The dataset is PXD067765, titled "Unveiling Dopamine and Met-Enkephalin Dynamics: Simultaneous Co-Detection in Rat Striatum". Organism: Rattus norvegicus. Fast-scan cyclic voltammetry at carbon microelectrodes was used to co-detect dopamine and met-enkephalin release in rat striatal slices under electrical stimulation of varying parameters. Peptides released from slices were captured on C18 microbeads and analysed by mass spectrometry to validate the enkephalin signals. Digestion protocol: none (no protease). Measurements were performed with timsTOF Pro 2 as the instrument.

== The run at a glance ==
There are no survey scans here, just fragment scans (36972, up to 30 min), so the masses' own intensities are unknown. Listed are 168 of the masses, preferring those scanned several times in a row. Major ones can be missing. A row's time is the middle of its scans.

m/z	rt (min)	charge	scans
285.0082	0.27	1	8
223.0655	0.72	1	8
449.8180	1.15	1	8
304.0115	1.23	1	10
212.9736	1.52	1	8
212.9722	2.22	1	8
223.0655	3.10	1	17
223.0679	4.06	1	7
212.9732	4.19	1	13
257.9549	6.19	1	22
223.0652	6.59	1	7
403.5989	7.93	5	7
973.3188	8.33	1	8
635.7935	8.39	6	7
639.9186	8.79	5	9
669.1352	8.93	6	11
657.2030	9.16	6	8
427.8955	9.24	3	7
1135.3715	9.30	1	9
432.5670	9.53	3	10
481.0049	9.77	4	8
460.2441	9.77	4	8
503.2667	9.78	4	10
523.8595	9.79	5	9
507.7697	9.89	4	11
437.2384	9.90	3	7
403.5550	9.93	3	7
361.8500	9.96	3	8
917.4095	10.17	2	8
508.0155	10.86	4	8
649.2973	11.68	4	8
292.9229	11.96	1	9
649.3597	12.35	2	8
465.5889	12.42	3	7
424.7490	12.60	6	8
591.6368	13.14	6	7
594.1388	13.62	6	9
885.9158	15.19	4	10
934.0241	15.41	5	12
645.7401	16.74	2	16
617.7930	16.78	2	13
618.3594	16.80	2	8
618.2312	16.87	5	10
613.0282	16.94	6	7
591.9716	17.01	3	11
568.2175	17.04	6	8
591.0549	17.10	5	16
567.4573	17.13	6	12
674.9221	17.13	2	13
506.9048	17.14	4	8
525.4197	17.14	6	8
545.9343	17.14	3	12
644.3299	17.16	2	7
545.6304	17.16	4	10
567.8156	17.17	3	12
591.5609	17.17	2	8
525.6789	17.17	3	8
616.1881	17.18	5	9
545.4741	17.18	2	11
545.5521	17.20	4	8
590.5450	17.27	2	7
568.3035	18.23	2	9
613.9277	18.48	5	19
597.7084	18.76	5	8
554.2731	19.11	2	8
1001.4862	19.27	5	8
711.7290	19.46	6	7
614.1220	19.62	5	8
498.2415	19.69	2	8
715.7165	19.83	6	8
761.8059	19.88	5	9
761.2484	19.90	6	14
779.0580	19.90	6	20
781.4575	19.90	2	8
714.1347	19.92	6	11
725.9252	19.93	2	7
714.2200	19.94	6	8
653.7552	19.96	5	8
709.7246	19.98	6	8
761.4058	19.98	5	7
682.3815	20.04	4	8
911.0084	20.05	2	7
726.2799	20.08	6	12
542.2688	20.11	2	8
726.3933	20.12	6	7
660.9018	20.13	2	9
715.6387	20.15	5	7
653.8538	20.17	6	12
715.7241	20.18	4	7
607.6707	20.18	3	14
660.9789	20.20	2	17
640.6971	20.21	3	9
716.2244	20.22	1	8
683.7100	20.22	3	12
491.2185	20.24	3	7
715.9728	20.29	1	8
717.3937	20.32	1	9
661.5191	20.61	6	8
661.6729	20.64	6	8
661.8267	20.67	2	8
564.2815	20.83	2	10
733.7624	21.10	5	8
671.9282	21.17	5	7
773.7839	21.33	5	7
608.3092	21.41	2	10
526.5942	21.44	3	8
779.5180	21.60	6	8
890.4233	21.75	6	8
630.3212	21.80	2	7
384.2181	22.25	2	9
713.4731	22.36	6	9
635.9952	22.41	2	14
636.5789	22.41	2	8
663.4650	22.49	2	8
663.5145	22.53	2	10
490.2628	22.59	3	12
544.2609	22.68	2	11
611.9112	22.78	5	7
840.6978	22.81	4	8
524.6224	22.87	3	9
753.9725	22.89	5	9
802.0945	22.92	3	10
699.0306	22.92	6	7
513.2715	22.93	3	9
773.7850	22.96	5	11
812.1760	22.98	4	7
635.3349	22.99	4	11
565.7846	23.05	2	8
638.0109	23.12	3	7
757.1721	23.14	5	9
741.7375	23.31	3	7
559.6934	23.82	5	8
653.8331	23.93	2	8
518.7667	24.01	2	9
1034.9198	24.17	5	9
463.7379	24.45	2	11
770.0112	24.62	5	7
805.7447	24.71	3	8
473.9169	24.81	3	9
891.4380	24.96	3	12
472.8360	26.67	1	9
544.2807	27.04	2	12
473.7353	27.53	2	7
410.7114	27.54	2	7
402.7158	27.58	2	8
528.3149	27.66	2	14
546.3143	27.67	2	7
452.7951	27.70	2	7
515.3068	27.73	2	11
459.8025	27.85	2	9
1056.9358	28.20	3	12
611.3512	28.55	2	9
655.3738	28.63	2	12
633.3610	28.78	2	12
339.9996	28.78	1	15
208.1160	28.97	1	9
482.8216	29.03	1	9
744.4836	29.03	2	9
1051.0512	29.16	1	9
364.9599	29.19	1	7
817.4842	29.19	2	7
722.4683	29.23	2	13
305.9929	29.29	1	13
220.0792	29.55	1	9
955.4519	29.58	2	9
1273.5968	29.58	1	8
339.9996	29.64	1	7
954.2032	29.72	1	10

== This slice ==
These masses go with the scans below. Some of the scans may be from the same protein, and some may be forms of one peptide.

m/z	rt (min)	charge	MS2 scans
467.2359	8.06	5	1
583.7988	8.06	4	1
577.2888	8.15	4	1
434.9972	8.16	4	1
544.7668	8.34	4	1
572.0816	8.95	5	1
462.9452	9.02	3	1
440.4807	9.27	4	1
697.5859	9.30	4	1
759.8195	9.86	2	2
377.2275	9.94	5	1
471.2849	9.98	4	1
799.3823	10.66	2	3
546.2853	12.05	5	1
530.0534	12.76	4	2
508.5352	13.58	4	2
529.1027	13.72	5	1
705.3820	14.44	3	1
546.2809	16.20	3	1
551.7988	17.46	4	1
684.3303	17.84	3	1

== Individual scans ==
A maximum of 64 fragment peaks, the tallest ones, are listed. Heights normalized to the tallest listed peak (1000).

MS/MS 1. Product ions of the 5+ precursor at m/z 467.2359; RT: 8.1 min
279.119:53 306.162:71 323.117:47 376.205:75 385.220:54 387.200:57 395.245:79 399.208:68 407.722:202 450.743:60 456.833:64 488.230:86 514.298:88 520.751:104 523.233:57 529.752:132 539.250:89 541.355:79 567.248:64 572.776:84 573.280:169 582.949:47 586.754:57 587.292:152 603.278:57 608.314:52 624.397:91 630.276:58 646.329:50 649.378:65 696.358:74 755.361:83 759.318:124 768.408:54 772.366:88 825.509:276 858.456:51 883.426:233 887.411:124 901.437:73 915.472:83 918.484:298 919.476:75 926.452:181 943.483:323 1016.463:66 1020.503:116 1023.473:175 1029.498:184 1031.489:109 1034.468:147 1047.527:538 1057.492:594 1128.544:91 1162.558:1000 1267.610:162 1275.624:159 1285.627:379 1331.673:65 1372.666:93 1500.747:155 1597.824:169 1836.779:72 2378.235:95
Fragment annotation:
ion	m/z
b3-H2O	395.245
b7-NH3++	399.208
b7++	407.722
y7-H2O++	450.743
y4-H2O	514.298
b9-NH3++	520.751
b4	541.355
y9-H2O++	572.776
y15-H2O++	887.411
y7	918.484
y7 isotope	919.476
b8-NH3	926.452
b8	943.483
b17-NH3++	1020.503
y8-H2O	1029.498
y8	1047.527
y9	1162.558
b11-H2O	1267.610
y10	1275.624
b11	1285.627
y11-NH3	1372.666
Sequences that fit:
1. RKQKGSEENLDETREQKEK | 90%
Protein: Alpha-adducin (Add1, Q63028)

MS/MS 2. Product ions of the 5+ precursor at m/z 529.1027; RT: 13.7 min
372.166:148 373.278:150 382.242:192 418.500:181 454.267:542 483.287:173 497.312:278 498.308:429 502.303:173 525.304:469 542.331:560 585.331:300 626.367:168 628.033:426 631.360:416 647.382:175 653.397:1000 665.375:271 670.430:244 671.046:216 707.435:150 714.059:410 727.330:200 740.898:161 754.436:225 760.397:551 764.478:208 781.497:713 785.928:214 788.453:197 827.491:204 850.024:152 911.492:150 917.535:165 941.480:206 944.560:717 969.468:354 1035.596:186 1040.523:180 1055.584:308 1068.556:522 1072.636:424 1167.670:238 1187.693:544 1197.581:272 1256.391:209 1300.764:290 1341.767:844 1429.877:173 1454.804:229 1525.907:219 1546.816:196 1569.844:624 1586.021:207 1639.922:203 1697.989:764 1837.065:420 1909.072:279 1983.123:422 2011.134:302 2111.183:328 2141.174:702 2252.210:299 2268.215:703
Fragment annotation:
ion	m/z
y3	373.278
b7-H2O++	382.242
b4	454.267
a5	497.312
y4	502.303
b5	525.304
b10-H2O++	585.331
b16+++	628.033
y5	631.360
b6	653.397
b17+++	671.046
b12++	707.435
b18+++	714.059
y6	760.397
b7-NH3	764.478
b7	781.497
b8	944.560
b9	1072.636
b10	1187.693
b11	1300.764
y12	1454.804
y13	1569.844
b14	1697.989
a17	1983.123
b17	2011.134
b19-NH3	2252.210
Sequences that fit:
1. RIPSAKKYKDIIRQPSEEEIIK | 99%
Protein: Astrocytic phosphoprotein PEA-15 (Pea15, Q5U318)

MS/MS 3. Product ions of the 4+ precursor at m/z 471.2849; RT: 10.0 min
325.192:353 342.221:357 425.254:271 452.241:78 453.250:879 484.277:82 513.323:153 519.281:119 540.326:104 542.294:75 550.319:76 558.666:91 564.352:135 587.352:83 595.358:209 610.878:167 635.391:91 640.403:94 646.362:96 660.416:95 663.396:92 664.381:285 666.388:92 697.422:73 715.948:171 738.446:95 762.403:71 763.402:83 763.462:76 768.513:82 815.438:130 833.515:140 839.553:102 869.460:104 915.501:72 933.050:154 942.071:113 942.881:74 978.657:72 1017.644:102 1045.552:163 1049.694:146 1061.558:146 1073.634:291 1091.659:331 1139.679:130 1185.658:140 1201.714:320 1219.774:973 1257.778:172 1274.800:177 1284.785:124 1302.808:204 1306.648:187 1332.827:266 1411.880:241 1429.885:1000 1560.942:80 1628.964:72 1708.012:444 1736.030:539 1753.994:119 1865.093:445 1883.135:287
Fragment annotation:
ion	m/z
b3	325.192
a4	425.254
y4	452.241
b4	453.250
b5	550.319
b10++	595.358
a6	635.391
b6-NH3	646.362
b6	663.396
b12++	715.948
y9-H2O	1073.634
y9	1091.659
y10-H2O	1201.714
y10	1219.774
a11	1274.800
b11-H2O	1284.785
b11	1302.808
y11	1332.827
y12-H2O	1411.880
y12	1429.885
y14	1628.964
y15-H2O	1708.012
b15	1736.030
Sequences that fit:
1. RPAQPLKNRKIKASFK | 99%
Protein: Carbonic anhydrase 2 (Ca2, P27139)

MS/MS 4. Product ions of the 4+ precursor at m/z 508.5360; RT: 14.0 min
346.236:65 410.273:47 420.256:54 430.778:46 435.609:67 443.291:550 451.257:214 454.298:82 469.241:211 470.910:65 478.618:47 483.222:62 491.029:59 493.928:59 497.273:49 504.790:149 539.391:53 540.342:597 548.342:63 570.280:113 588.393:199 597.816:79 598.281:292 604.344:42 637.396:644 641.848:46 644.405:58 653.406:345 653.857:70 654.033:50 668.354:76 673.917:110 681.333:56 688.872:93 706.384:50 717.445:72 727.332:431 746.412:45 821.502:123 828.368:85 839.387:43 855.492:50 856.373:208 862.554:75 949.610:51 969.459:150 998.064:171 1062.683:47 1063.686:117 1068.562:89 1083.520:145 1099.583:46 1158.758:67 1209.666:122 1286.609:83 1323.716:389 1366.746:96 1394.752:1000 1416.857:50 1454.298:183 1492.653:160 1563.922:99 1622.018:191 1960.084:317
Fragment annotation:
ion	m/z
y3	346.236
internal-KLAP	410.273
internal-PPPK	420.256
y12+++	435.609
y4	443.291
b4	469.241
y13+++	478.618
y5	540.342
internal-PPPKK	548.342
y11++	588.393
b5	598.281
y6	637.396
y12-NH3++	644.405
b11-NH3++	653.857
b12-H2O++	688.872
y13++	717.445
b6	727.332
b13++	746.412
y8	821.502
a7	828.368
b7	856.373
y9	949.610
b8	969.459
y10	1062.683
y11-NH3	1158.758
b11	1323.716
a12	1366.746
b12	1394.752
y13-NH3	1416.857
Sequences that fit:
1. RQPSEEEIIKLAPPPKKA | 99%
Protein: Astrocytic phosphoprotein PEA-15 (Pea15, Q5U318)

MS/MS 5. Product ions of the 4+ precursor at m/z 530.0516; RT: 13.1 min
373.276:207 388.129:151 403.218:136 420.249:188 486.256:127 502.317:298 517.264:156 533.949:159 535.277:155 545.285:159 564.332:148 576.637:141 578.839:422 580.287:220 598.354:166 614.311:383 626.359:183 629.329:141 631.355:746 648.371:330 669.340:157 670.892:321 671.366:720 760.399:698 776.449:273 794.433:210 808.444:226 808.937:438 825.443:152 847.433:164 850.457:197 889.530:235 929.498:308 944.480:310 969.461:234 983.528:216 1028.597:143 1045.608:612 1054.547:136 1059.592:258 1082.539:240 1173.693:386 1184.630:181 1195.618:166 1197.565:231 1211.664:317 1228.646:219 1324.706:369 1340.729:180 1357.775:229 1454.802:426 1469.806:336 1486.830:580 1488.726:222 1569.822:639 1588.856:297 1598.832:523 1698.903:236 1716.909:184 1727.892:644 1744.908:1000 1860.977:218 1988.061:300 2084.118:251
Against scan 2, the neutral mass is about 524.30 Da lighter. Recurring here: scan 2's y3, y5, y6, y12 and y13. Shifted by that mass: that scan's b8 to 420.249 (b3 here), b11 to 776.449 (b6 here), b14 to 1173.693 (b9 here), b17 to 1486.830 (b12 here).
Fragment annotation:
ion	m/z
y3	373.276
internal-EEE	388.129
b3	420.249
y4	502.317
internal-KYKD	535.277
b9-NH3++	578.839
y5	631.355
b11-NH3++	670.892
y11++	671.366
y6	760.399
b6	776.449
b13++	808.444
b13++ isotope	808.937
y7	847.433
b7	889.530
b15++	929.498
y8	944.480
b8-NH3	1028.597
y9-H2O	1054.547
b9	1173.693
y10	1228.646
y11-NH3	1324.706
b11-NH3	1340.729
b11	1357.775
y12	1454.802
b12-NH3	1469.806
b12	1486.830
y13	1569.822
b13-NH3	1598.832
a14	1716.909
b14-NH3	1727.892
b14	1744.908
y15	1860.977
Sequences that fit:
1. KKYKDIIRQPSEEEIIK | 99%
Protein: Astrocytic phosphoprotein PEA-15 (Pea15, Q5U318)

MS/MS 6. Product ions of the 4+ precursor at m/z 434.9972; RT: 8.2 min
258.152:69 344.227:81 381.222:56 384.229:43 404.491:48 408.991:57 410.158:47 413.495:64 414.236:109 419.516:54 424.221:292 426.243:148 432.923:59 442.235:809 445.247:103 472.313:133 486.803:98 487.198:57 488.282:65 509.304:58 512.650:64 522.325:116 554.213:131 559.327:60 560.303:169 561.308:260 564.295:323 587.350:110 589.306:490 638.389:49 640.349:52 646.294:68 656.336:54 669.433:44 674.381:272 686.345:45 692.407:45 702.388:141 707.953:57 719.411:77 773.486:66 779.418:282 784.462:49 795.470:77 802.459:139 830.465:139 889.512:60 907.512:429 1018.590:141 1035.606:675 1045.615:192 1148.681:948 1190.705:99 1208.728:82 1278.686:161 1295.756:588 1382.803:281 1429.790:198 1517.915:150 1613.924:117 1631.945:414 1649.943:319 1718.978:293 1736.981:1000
Fragment annotation:
ion	m/z
b2	258.152
internal-KKS	344.227
a4	414.236
b4-H2O	424.221
b4	442.235
y8-H2O++	445.247
internal-KKSK	472.313
y9-H2O++	509.304
a5	561.308
y5	564.295
b10++	587.350
b5	589.306
y6-H2O	674.381
b6	702.388
y7	779.418
b7	830.465
y8-H2O	889.512
y8	907.512
y9-NH3	1018.590
y9	1035.606
b9	1045.615
y10	1148.681
y11	1295.756
y12	1382.803
b14-H2O	1613.924
b14	1631.945
precursor	1736.981
Sequences that fit:
1. RTPSFLKKSKKKSDS | 99%
Protein: Alpha-adducin (Add1, Q63028)

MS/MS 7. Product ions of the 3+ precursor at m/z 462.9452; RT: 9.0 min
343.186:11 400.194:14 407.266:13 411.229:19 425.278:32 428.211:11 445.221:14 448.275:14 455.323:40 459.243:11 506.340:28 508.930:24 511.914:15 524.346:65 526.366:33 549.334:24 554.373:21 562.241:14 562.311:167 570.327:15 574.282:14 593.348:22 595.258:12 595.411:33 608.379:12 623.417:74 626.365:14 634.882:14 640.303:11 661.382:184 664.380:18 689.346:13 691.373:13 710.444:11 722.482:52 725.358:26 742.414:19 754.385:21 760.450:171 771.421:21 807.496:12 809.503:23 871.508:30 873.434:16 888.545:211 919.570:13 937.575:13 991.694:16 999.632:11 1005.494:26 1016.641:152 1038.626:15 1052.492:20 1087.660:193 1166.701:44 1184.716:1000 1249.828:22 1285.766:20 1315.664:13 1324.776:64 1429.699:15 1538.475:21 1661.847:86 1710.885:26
Fragment annotation:
ion	m/z
internal-PAKK	425.278
y4-H2O	445.221
internal-KKVV	455.323
internal-PAKKV	524.346
y5	562.311
b11++	570.327
internal-PAKKVV	623.417
y12-NH3++	634.882
y6	661.382
y7-H2O	742.414
y7	760.450
b8-H2O	807.496
y8-NH3	871.508
y8	888.545
y9-NH3	999.632
y9	1016.641
y10	1087.660
y11-H2O	1166.701
y11	1184.716
y12	1285.766
Sequences that fit:
1. TTPAKKVVVSQTK | 99%
Protein: Nucleolin (Ncl, P13383)

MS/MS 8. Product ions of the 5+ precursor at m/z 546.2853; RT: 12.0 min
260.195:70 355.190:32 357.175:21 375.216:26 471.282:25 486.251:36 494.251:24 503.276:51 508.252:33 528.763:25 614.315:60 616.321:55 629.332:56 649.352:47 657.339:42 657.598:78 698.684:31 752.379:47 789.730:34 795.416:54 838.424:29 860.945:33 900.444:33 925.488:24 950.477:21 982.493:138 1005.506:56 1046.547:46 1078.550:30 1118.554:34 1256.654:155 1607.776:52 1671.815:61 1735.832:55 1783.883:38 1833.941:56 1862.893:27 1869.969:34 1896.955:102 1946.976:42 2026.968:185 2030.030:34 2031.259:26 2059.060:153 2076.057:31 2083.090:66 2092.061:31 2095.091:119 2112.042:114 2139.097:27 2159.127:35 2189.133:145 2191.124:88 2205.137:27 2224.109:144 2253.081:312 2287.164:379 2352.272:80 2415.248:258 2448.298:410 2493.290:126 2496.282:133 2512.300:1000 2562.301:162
Fragment annotation:
ion	m/z
y2	260.195
internal-PKE	355.190
internal-EVQ	357.175
y3	375.216
y4-NH3	486.251
y8++	494.251
y4	503.276
y10	1256.654
b15	1869.969
y16	2059.060
b17	2112.042
y18	2287.164
y19	2415.248
y20-CH4SO	2448.298
y20	2512.300
Sequences that fit:
1. TNPKEVQEM[+15.9949]RNKIREQNLQDIK | 99%
Protein: Alpha-adducin (Add1, Q63028)

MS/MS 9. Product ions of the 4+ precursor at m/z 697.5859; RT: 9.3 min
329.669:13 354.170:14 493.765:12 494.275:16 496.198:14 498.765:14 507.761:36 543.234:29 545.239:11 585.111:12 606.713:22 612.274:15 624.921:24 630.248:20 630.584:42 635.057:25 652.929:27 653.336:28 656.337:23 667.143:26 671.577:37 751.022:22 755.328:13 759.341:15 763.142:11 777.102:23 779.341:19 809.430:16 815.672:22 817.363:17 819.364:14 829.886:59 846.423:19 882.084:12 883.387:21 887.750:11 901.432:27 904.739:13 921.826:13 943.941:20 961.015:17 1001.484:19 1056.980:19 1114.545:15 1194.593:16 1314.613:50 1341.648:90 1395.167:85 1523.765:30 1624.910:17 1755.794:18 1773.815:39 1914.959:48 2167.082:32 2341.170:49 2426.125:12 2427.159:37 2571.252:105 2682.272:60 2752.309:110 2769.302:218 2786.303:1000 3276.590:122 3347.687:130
Fragment annotation:
ion	m/z
b6++	329.669
b9-H2O++	498.765
b9++	507.761
y5	543.234
y6-H2O	612.274
y6	630.248
y14++	829.886
b8-H2O	883.387
b8	901.432
y16++	943.941
y18-NH3++	1056.980
b19-NH3++	1114.545
b23++	1341.648
b15-NH3	1755.794
y15	1773.815
b23	2682.272
Sequences that fit:
1. KQKGSEENLDETREQKEKSPPDQS | 90%
Protein: Alpha-adducin (Add1, Q63028)

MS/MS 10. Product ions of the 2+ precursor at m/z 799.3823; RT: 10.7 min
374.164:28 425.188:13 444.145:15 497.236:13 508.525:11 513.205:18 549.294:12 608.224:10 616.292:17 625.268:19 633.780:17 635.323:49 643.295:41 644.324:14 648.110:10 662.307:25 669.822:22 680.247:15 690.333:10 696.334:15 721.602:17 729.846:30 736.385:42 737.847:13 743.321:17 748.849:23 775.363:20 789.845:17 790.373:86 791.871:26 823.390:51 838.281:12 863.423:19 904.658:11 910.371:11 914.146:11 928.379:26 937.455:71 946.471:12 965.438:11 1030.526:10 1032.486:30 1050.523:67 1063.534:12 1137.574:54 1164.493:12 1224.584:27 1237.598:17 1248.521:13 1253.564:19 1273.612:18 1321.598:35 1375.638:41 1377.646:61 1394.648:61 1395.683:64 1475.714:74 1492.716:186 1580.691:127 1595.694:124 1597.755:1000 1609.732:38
Fragment annotation:
ion	m/z
b4	374.164
y6	635.323
b7-H2O	643.295
y13++	669.822
y7	736.385
b15-H2O++	737.847
y15++	748.849
b8	775.363
precursor-H2O++	790.373
y8	823.390
y9	937.455
b11-H2O	1032.486
y10	1050.523
y11	1137.574
b12	1164.493
y12	1224.584
b13-NH3	1248.521
y13-NH3	1321.598
b14-H2O	1375.638
y14-H2O	1377.646
y14	1395.683
b15-NH3	1475.714
b15	1492.716
precursor	1597.755
Sequences that fit:
1. TTGNSSLNSTSNTKVS | 99%
Protein: Zinc finger RNA-binding protein (Zfr, Q562A2)

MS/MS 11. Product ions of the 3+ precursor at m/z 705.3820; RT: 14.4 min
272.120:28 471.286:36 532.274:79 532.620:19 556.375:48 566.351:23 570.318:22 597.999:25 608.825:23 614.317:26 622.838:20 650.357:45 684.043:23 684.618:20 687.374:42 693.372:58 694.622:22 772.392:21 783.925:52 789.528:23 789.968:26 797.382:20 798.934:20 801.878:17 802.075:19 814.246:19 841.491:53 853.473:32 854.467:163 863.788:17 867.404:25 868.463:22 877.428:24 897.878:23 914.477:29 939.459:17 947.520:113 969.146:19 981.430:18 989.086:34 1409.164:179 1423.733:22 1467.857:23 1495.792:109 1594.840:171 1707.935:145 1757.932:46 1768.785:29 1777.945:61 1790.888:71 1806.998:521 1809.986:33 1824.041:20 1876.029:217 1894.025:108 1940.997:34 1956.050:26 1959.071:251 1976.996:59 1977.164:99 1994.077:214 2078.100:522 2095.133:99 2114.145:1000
Fragment annotation:
ion	m/z
b5	471.286
b6-H2O	566.351
b11-NH3++	622.838
b8	841.491
y8	853.473
b15++	854.467
y16++	914.477
b17++	947.520
b13	1495.792
b14	1594.840
b15	1707.935
b16	1806.998
y16-H2O	1809.986
b17-H2O	1876.029
b17	1894.025
y17	1956.050
precursor	2114.145
Sequences that fit:
1. ASKAIIEKEYQPHVIVSTT | 99%
Protein: Alpha-adducin (Add1, Q63028)

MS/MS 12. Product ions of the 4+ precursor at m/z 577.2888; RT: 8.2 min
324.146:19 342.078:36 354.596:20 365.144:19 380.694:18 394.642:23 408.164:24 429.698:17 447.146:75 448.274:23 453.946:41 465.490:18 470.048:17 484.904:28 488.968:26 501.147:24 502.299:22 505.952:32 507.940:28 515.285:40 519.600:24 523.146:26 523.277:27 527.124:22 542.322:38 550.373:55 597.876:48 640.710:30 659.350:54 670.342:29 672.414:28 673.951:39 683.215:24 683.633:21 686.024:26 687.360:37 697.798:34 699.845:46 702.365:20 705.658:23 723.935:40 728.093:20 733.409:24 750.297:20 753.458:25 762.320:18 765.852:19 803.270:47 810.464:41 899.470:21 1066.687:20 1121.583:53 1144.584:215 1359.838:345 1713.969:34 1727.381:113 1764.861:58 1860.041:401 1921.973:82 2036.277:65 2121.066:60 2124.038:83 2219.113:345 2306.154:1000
Fragment annotation:
ion	m/z
b4	447.146
y12+++	453.946
y4	550.373
y13++	723.935
b8	803.270
y12	1359.838
y18	1860.041
b21-NH3	2124.038
y21	2219.113
precursor	2306.154
Sequences that fit:
1. SPM[+15.9949]DPGSDGSPGKSPSKKKKKF | 90%
Protein: Alpha-adducin (Add1, Q63028)

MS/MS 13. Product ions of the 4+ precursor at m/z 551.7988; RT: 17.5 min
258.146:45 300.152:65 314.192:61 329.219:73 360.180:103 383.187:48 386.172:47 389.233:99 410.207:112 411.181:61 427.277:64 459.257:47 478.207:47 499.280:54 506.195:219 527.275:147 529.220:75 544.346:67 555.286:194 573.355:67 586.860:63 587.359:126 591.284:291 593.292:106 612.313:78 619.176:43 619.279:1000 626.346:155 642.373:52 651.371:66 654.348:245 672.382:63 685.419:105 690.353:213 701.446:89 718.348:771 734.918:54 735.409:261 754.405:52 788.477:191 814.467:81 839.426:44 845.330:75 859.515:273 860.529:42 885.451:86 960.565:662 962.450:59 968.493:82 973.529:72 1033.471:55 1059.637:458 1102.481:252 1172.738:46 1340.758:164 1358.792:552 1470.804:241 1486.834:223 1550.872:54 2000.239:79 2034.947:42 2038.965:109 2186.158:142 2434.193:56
Fragment annotation:
ion	m/z
y2-H2O	258.146
internal-GEL	300.152
y3	389.233
a4	478.207
b4	506.195
b5-CH4SO	555.286
y5	573.355
y11++	586.860
a5	591.284
b5	619.279
y12-H2O++	642.373
y12++	651.371
b6-CH4SO	654.348
a6	690.353
y6	701.446
b6	718.348
y14-H2O++	734.918
y14-NH3++	735.409
y7	788.477
b8-CH4SO	839.426
y8	859.515
y8 isotope	860.529
y9	960.565
y10	1059.637
y13-H2O	1340.758
y13	1358.792
y14	1486.834
Sequences that fit:
1. M[+15.9949]DRSLVQGELVTASKAIIEK | 99%
Protein: Alpha-adducin (Add1, Q63028)

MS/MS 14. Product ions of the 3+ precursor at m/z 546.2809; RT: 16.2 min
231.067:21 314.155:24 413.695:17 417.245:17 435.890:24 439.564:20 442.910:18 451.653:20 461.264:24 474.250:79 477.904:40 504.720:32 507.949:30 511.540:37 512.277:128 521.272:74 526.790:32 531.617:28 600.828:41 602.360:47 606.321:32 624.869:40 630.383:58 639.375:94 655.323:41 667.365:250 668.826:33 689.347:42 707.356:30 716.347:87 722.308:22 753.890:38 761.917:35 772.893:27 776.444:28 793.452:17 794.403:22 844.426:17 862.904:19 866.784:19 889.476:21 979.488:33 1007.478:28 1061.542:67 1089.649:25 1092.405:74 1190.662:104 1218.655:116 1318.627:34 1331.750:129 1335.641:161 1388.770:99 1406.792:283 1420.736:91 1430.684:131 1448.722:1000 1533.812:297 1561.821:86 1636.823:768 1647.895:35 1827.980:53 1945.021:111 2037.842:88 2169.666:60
Fragment annotation:
ion	m/z
b2	231.067
b7-H2O++	413.695
y8++	461.264
y13+++	507.949
y6	630.383
y11++	639.375
b6	716.347
b13-NH3++	772.893
y7-NH3	776.444
y7	793.452
b7	844.426
a8	979.488
b8	1007.478
b11-NH3	1318.627
b11	1335.641
y12-H2O	1388.770
y12	1406.792
a12	1420.736
b12-H2O	1430.684
b12	1448.722
a13	1533.812
b13	1561.821
Sequences that fit:
1. DDESLRKYKEALLG | 99%
Protein: Rho GDP-dissociation inhibitor 1 (Arhgdia, Q5XI73)

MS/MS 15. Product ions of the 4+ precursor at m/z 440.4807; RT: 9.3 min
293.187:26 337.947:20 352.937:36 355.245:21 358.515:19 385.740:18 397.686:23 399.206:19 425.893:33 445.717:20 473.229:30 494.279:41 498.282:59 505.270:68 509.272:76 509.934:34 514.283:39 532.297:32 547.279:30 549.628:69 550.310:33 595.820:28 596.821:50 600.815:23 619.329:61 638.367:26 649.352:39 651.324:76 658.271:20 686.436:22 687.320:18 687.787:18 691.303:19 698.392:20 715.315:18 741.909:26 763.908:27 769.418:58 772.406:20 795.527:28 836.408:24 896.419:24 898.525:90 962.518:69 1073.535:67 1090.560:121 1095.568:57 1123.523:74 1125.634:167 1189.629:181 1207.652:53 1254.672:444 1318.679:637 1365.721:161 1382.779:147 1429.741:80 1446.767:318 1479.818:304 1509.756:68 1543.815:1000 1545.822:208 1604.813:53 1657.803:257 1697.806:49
Against scan 8, this peptide measures about 968.50 Da lighter. Moved by the same mass: that scan's y16 to 1090.560 (y8 here), y18 to 1318.679 (y10 here), y19 to 1446.767 (y11 here), y20 to 1543.815 (y12 here).
Fragment annotation:
ion	m/z
b7++	399.206
b6-H2O	651.324
y5	686.436
y12-NH3++	763.908
y12++	772.406
y7	962.518
y8-NH3	1073.535
y8	1090.560
y9-CH4SO	1125.634
y9	1189.629
y10-CH4SO	1254.672
y10	1318.679
y11-CH4SO	1382.779
y11-NH3	1429.741
y11	1446.767
y12-CH4SO	1479.818
y12	1543.815
Sequences that fit:
1. TNPKEVQEM[+15.9949]RNKIR | 99%
Protein: Alpha-adducin (Add1, Q63028)

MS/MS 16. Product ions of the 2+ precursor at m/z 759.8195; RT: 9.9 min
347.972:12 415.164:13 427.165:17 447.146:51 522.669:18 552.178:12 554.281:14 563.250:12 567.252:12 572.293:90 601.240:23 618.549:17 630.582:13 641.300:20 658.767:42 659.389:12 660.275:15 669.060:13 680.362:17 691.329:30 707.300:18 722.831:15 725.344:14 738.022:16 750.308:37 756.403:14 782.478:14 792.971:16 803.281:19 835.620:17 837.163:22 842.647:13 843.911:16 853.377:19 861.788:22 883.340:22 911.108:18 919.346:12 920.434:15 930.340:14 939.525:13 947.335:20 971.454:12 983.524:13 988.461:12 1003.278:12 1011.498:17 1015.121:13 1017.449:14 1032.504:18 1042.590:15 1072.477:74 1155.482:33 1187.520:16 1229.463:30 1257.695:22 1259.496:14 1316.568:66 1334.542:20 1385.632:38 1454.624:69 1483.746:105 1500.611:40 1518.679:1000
Fragment annotation:
ion	m/z
b4	447.146
y6-H2O	554.281
y6	572.293
b6	601.240
y7-H2O	641.300
b14++	658.767
b15++	707.300
b8	803.281
b10-CH4SO	883.340
a10	919.346
b10	947.335
y12	1072.477
y13	1187.520
b13	1229.463
b14	1316.568
y14	1334.542
Sequences that fit:
1. SPM[+15.9949]DPGSDGSPGKSPS | 99%
Protein: Alpha-adducin (Add1, Q63028)

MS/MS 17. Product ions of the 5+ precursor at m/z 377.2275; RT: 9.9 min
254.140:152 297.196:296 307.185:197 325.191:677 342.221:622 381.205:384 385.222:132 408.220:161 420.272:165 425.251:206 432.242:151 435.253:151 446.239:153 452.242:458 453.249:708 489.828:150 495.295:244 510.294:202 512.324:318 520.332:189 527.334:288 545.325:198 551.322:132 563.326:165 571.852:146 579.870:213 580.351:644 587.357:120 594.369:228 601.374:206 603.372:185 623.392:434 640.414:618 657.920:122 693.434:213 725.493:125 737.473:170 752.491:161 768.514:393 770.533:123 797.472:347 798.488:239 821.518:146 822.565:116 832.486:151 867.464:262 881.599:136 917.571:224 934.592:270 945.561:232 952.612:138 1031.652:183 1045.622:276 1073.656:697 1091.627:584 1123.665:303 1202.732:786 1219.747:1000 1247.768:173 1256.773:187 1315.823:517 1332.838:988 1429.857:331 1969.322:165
Same neutral mass as scan 3, at another charge and at about the same time. Shared peaks include scan 3's b3, b4, y4, y10, y11 and y12.
Fragment annotation:
ion	m/z
a3	297.196
b3-H2O	307.185
b3	325.191
y3	381.205
a4	425.251
b4-H2O	435.253
y4	452.242
b4	453.249
internal-LKNR	512.324
internal-KNRK	527.334
y5-NH3	563.326
y5	580.351
y10-H2O++	601.374
y11-H2O++	657.920
y6	693.434
internal-PLKNRK	737.473
y7	821.518
y9-H2O	1073.656
y9	1091.627
y10-NH3	1202.732
y10	1219.747
y11-NH3	1315.823
y11	1332.838
y12	1429.857
Sequences that fit:
1. RPAQPLKNRKIKASFK | 99%
Protein: Carbonic anhydrase 2 (Ca2, P27139)

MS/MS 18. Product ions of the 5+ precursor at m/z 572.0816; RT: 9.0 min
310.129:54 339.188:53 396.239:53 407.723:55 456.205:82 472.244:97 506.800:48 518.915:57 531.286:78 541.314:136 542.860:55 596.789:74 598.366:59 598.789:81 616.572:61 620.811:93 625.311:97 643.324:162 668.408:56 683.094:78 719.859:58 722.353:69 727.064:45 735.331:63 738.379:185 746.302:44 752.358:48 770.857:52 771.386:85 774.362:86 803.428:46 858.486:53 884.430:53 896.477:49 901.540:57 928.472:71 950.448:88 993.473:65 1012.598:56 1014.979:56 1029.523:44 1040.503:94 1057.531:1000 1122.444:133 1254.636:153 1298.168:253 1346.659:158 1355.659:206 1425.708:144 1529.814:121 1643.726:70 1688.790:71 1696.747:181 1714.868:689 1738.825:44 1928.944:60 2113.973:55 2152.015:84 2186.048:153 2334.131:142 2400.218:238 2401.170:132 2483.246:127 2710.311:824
Fragment annotation:
ion	m/z
b3-NH3	396.239
b7++	407.723
y4	456.205
b8++	472.244
b5	598.366
b11++	643.324
y8	928.472
a9	1029.523
b9-NH3	1040.503
b9	1057.531
b22++	1298.168
b23-H2O++	1346.659
b23++	1355.659
y12-NH3	1425.708
b16	1928.944
b18	2186.048
b20	2401.170
b23	2710.311
Sequences that fit:
1. RKQKGSEENLDETREQKEKSPPDQ | 90%
Protein: Alpha-adducin (Add1, Q63028)

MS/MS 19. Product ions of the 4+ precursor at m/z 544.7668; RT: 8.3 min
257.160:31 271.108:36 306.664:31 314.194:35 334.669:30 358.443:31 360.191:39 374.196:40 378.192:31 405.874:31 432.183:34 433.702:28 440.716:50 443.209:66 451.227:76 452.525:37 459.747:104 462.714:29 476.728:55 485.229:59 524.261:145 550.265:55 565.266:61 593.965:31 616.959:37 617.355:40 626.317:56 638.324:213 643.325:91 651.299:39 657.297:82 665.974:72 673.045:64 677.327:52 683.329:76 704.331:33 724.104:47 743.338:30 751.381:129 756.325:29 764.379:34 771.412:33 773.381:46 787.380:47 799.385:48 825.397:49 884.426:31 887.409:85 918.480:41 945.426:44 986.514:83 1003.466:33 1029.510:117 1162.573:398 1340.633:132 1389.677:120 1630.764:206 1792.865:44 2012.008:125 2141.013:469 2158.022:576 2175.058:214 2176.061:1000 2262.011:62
Relative to scan 1, the neutral mass is about 156.11 Da lighter. The peaks in common include scan 1's y7 and y9. Shifted by that mass: scan 1's b8 to 787.380 (b7 here).
Fragment annotation:
ion	m/z
b2	257.160
b8++	451.227
y7++	459.747
y8++	524.261
b10++	565.266
y10++	638.324
y5-H2O	643.325
b17+++	677.327
y17+++	683.329
y12-NH3++	751.381
b7	787.380
b8-NH3	884.426
y15-H2O++	887.409
y7	918.480
y8-H2O	1029.510
y9	1162.573
y11	1389.677
y13-NH3	1630.764
b17-H2O	2012.008
precursor	2176.061
Sequences that fit:
1. KQKGSEENLDETREQKEK | 90%
Protein: Alpha-adducin (Add1, Q63028)

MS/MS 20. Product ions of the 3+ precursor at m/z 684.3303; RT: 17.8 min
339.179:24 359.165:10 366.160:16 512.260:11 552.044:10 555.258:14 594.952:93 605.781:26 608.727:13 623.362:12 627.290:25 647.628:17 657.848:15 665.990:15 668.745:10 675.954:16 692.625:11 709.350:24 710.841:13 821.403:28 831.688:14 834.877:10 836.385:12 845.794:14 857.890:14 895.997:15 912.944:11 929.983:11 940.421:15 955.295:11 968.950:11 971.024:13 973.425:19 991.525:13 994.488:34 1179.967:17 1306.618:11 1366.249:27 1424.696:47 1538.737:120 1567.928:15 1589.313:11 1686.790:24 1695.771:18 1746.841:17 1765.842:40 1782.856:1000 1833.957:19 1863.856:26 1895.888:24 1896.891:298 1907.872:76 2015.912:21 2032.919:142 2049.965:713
Fragment annotation:
ion	m/z
internal-NPF	359.165
y8++	555.258
y14+++	594.952
y9++	605.781
b6	627.290
y5	709.350
y13-NH3++	834.877
y15-NH3++	940.421
y7	994.488
y10-NH3	1306.618
y11	1424.696
y12	1538.737
b15-H2O	1695.771
y14-NH3	1765.842
y14	1782.856
y15	1896.891
Sequences that fit:
1. GPNPFNTLTDRELEEYR | 99%
Protein: Alpha-adducin (Add1, Q63028)

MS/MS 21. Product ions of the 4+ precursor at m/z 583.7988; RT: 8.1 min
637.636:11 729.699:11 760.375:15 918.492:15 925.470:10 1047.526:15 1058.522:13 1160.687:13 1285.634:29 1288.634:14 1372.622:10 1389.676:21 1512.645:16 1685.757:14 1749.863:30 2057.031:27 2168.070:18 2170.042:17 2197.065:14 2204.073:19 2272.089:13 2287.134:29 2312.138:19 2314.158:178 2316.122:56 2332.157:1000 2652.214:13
Same neutral mass as scan 1, at another charge and at about the same time. The peaks in common include that scan's b11, y7 and y8.
Fragment annotation:
ion	m/z
y7	918.492
b8-H2O	925.470
y8	1047.526
b11	1285.634
y11	1389.676
b17	2057.031
b18-H2O	2168.070
precursor	2332.157
Sequences that fit:
1. RKQKGSEENLDETREQKEK | 60%
Protein: Alpha-adducin (Add1, Q63028), if the peptide is right

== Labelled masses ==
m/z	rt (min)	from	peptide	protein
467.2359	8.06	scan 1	RKQKGSEENLDETREQKEK	Add1
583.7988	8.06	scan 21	RKQKGSEENLDETREQKEK (uncertain)	Add1, if the peptide is right
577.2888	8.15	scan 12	SPM[+15.9949]DPGSDGSPGKSPSKKKKKF	Add1
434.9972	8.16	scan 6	RTPSFLKKSKKKSDS	Add1
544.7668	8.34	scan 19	KQKGSEENLDETREQKEK	Add1
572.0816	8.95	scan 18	RKQKGSEENLDETREQKEKSPPDQ	Add1
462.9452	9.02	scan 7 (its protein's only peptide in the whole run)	TTPAKKVVVSQTK	Ncl (rests on one peptide)
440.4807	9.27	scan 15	TNPKEVQEM[+15.9949]RNKIR	Add1
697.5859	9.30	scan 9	KQKGSEENLDETREQKEKSPPDQS	Add1
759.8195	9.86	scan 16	SPM[+15.9949]DPGSDGSPGKSPS	Add1
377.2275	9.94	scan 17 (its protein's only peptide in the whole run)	RPAQPLKNRKIKASFK	Ca2 (rests on one peptide)
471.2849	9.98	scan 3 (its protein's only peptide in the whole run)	RPAQPLKNRKIKASFK	Ca2 (rests on one peptide)
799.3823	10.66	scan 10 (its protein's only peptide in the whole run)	TTGNSSLNSTSNTKVS	Zfr (rests on one peptide)
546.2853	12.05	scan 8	TNPKEVQEM[+15.9949]RNKIREQNLQDIK	Add1
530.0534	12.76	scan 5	KKYKDIIRQPSEEEIIK	Pea15
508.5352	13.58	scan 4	RQPSEEEIIKLAPPPKKA	Pea15
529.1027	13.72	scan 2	RIPSAKKYKDIIRQPSEEEIIK	Pea15
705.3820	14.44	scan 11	ASKAIIEKEYQPHVIVSTT	Add1
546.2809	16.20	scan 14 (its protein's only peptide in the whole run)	DDESLRKYKEALLG	Arhgdia (rests on one peptide)
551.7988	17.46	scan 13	M[+15.9949]DRSLVQGELVTASKAIIEK	Add1
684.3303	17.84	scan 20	GPNPFNTLTDRELEEYR	Add1

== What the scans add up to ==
- Scans 1, 6, 8, 9, 11, 12, 13, 15, 16, 18, 19 and 20: 12 peptides of Alpha-adducin (Add1, Q63028). These scans cover residues 494-515, 529-576, 581-605 and 699-735 of its 735 residues. Scan 21 may belong here too.
- Scans 2, 4 and 5: 3 peptides of Astrocytic phosphoprotein PEA-15 (Pea15, Q5U318). These scans cover residues 101-130 of its 130 residues.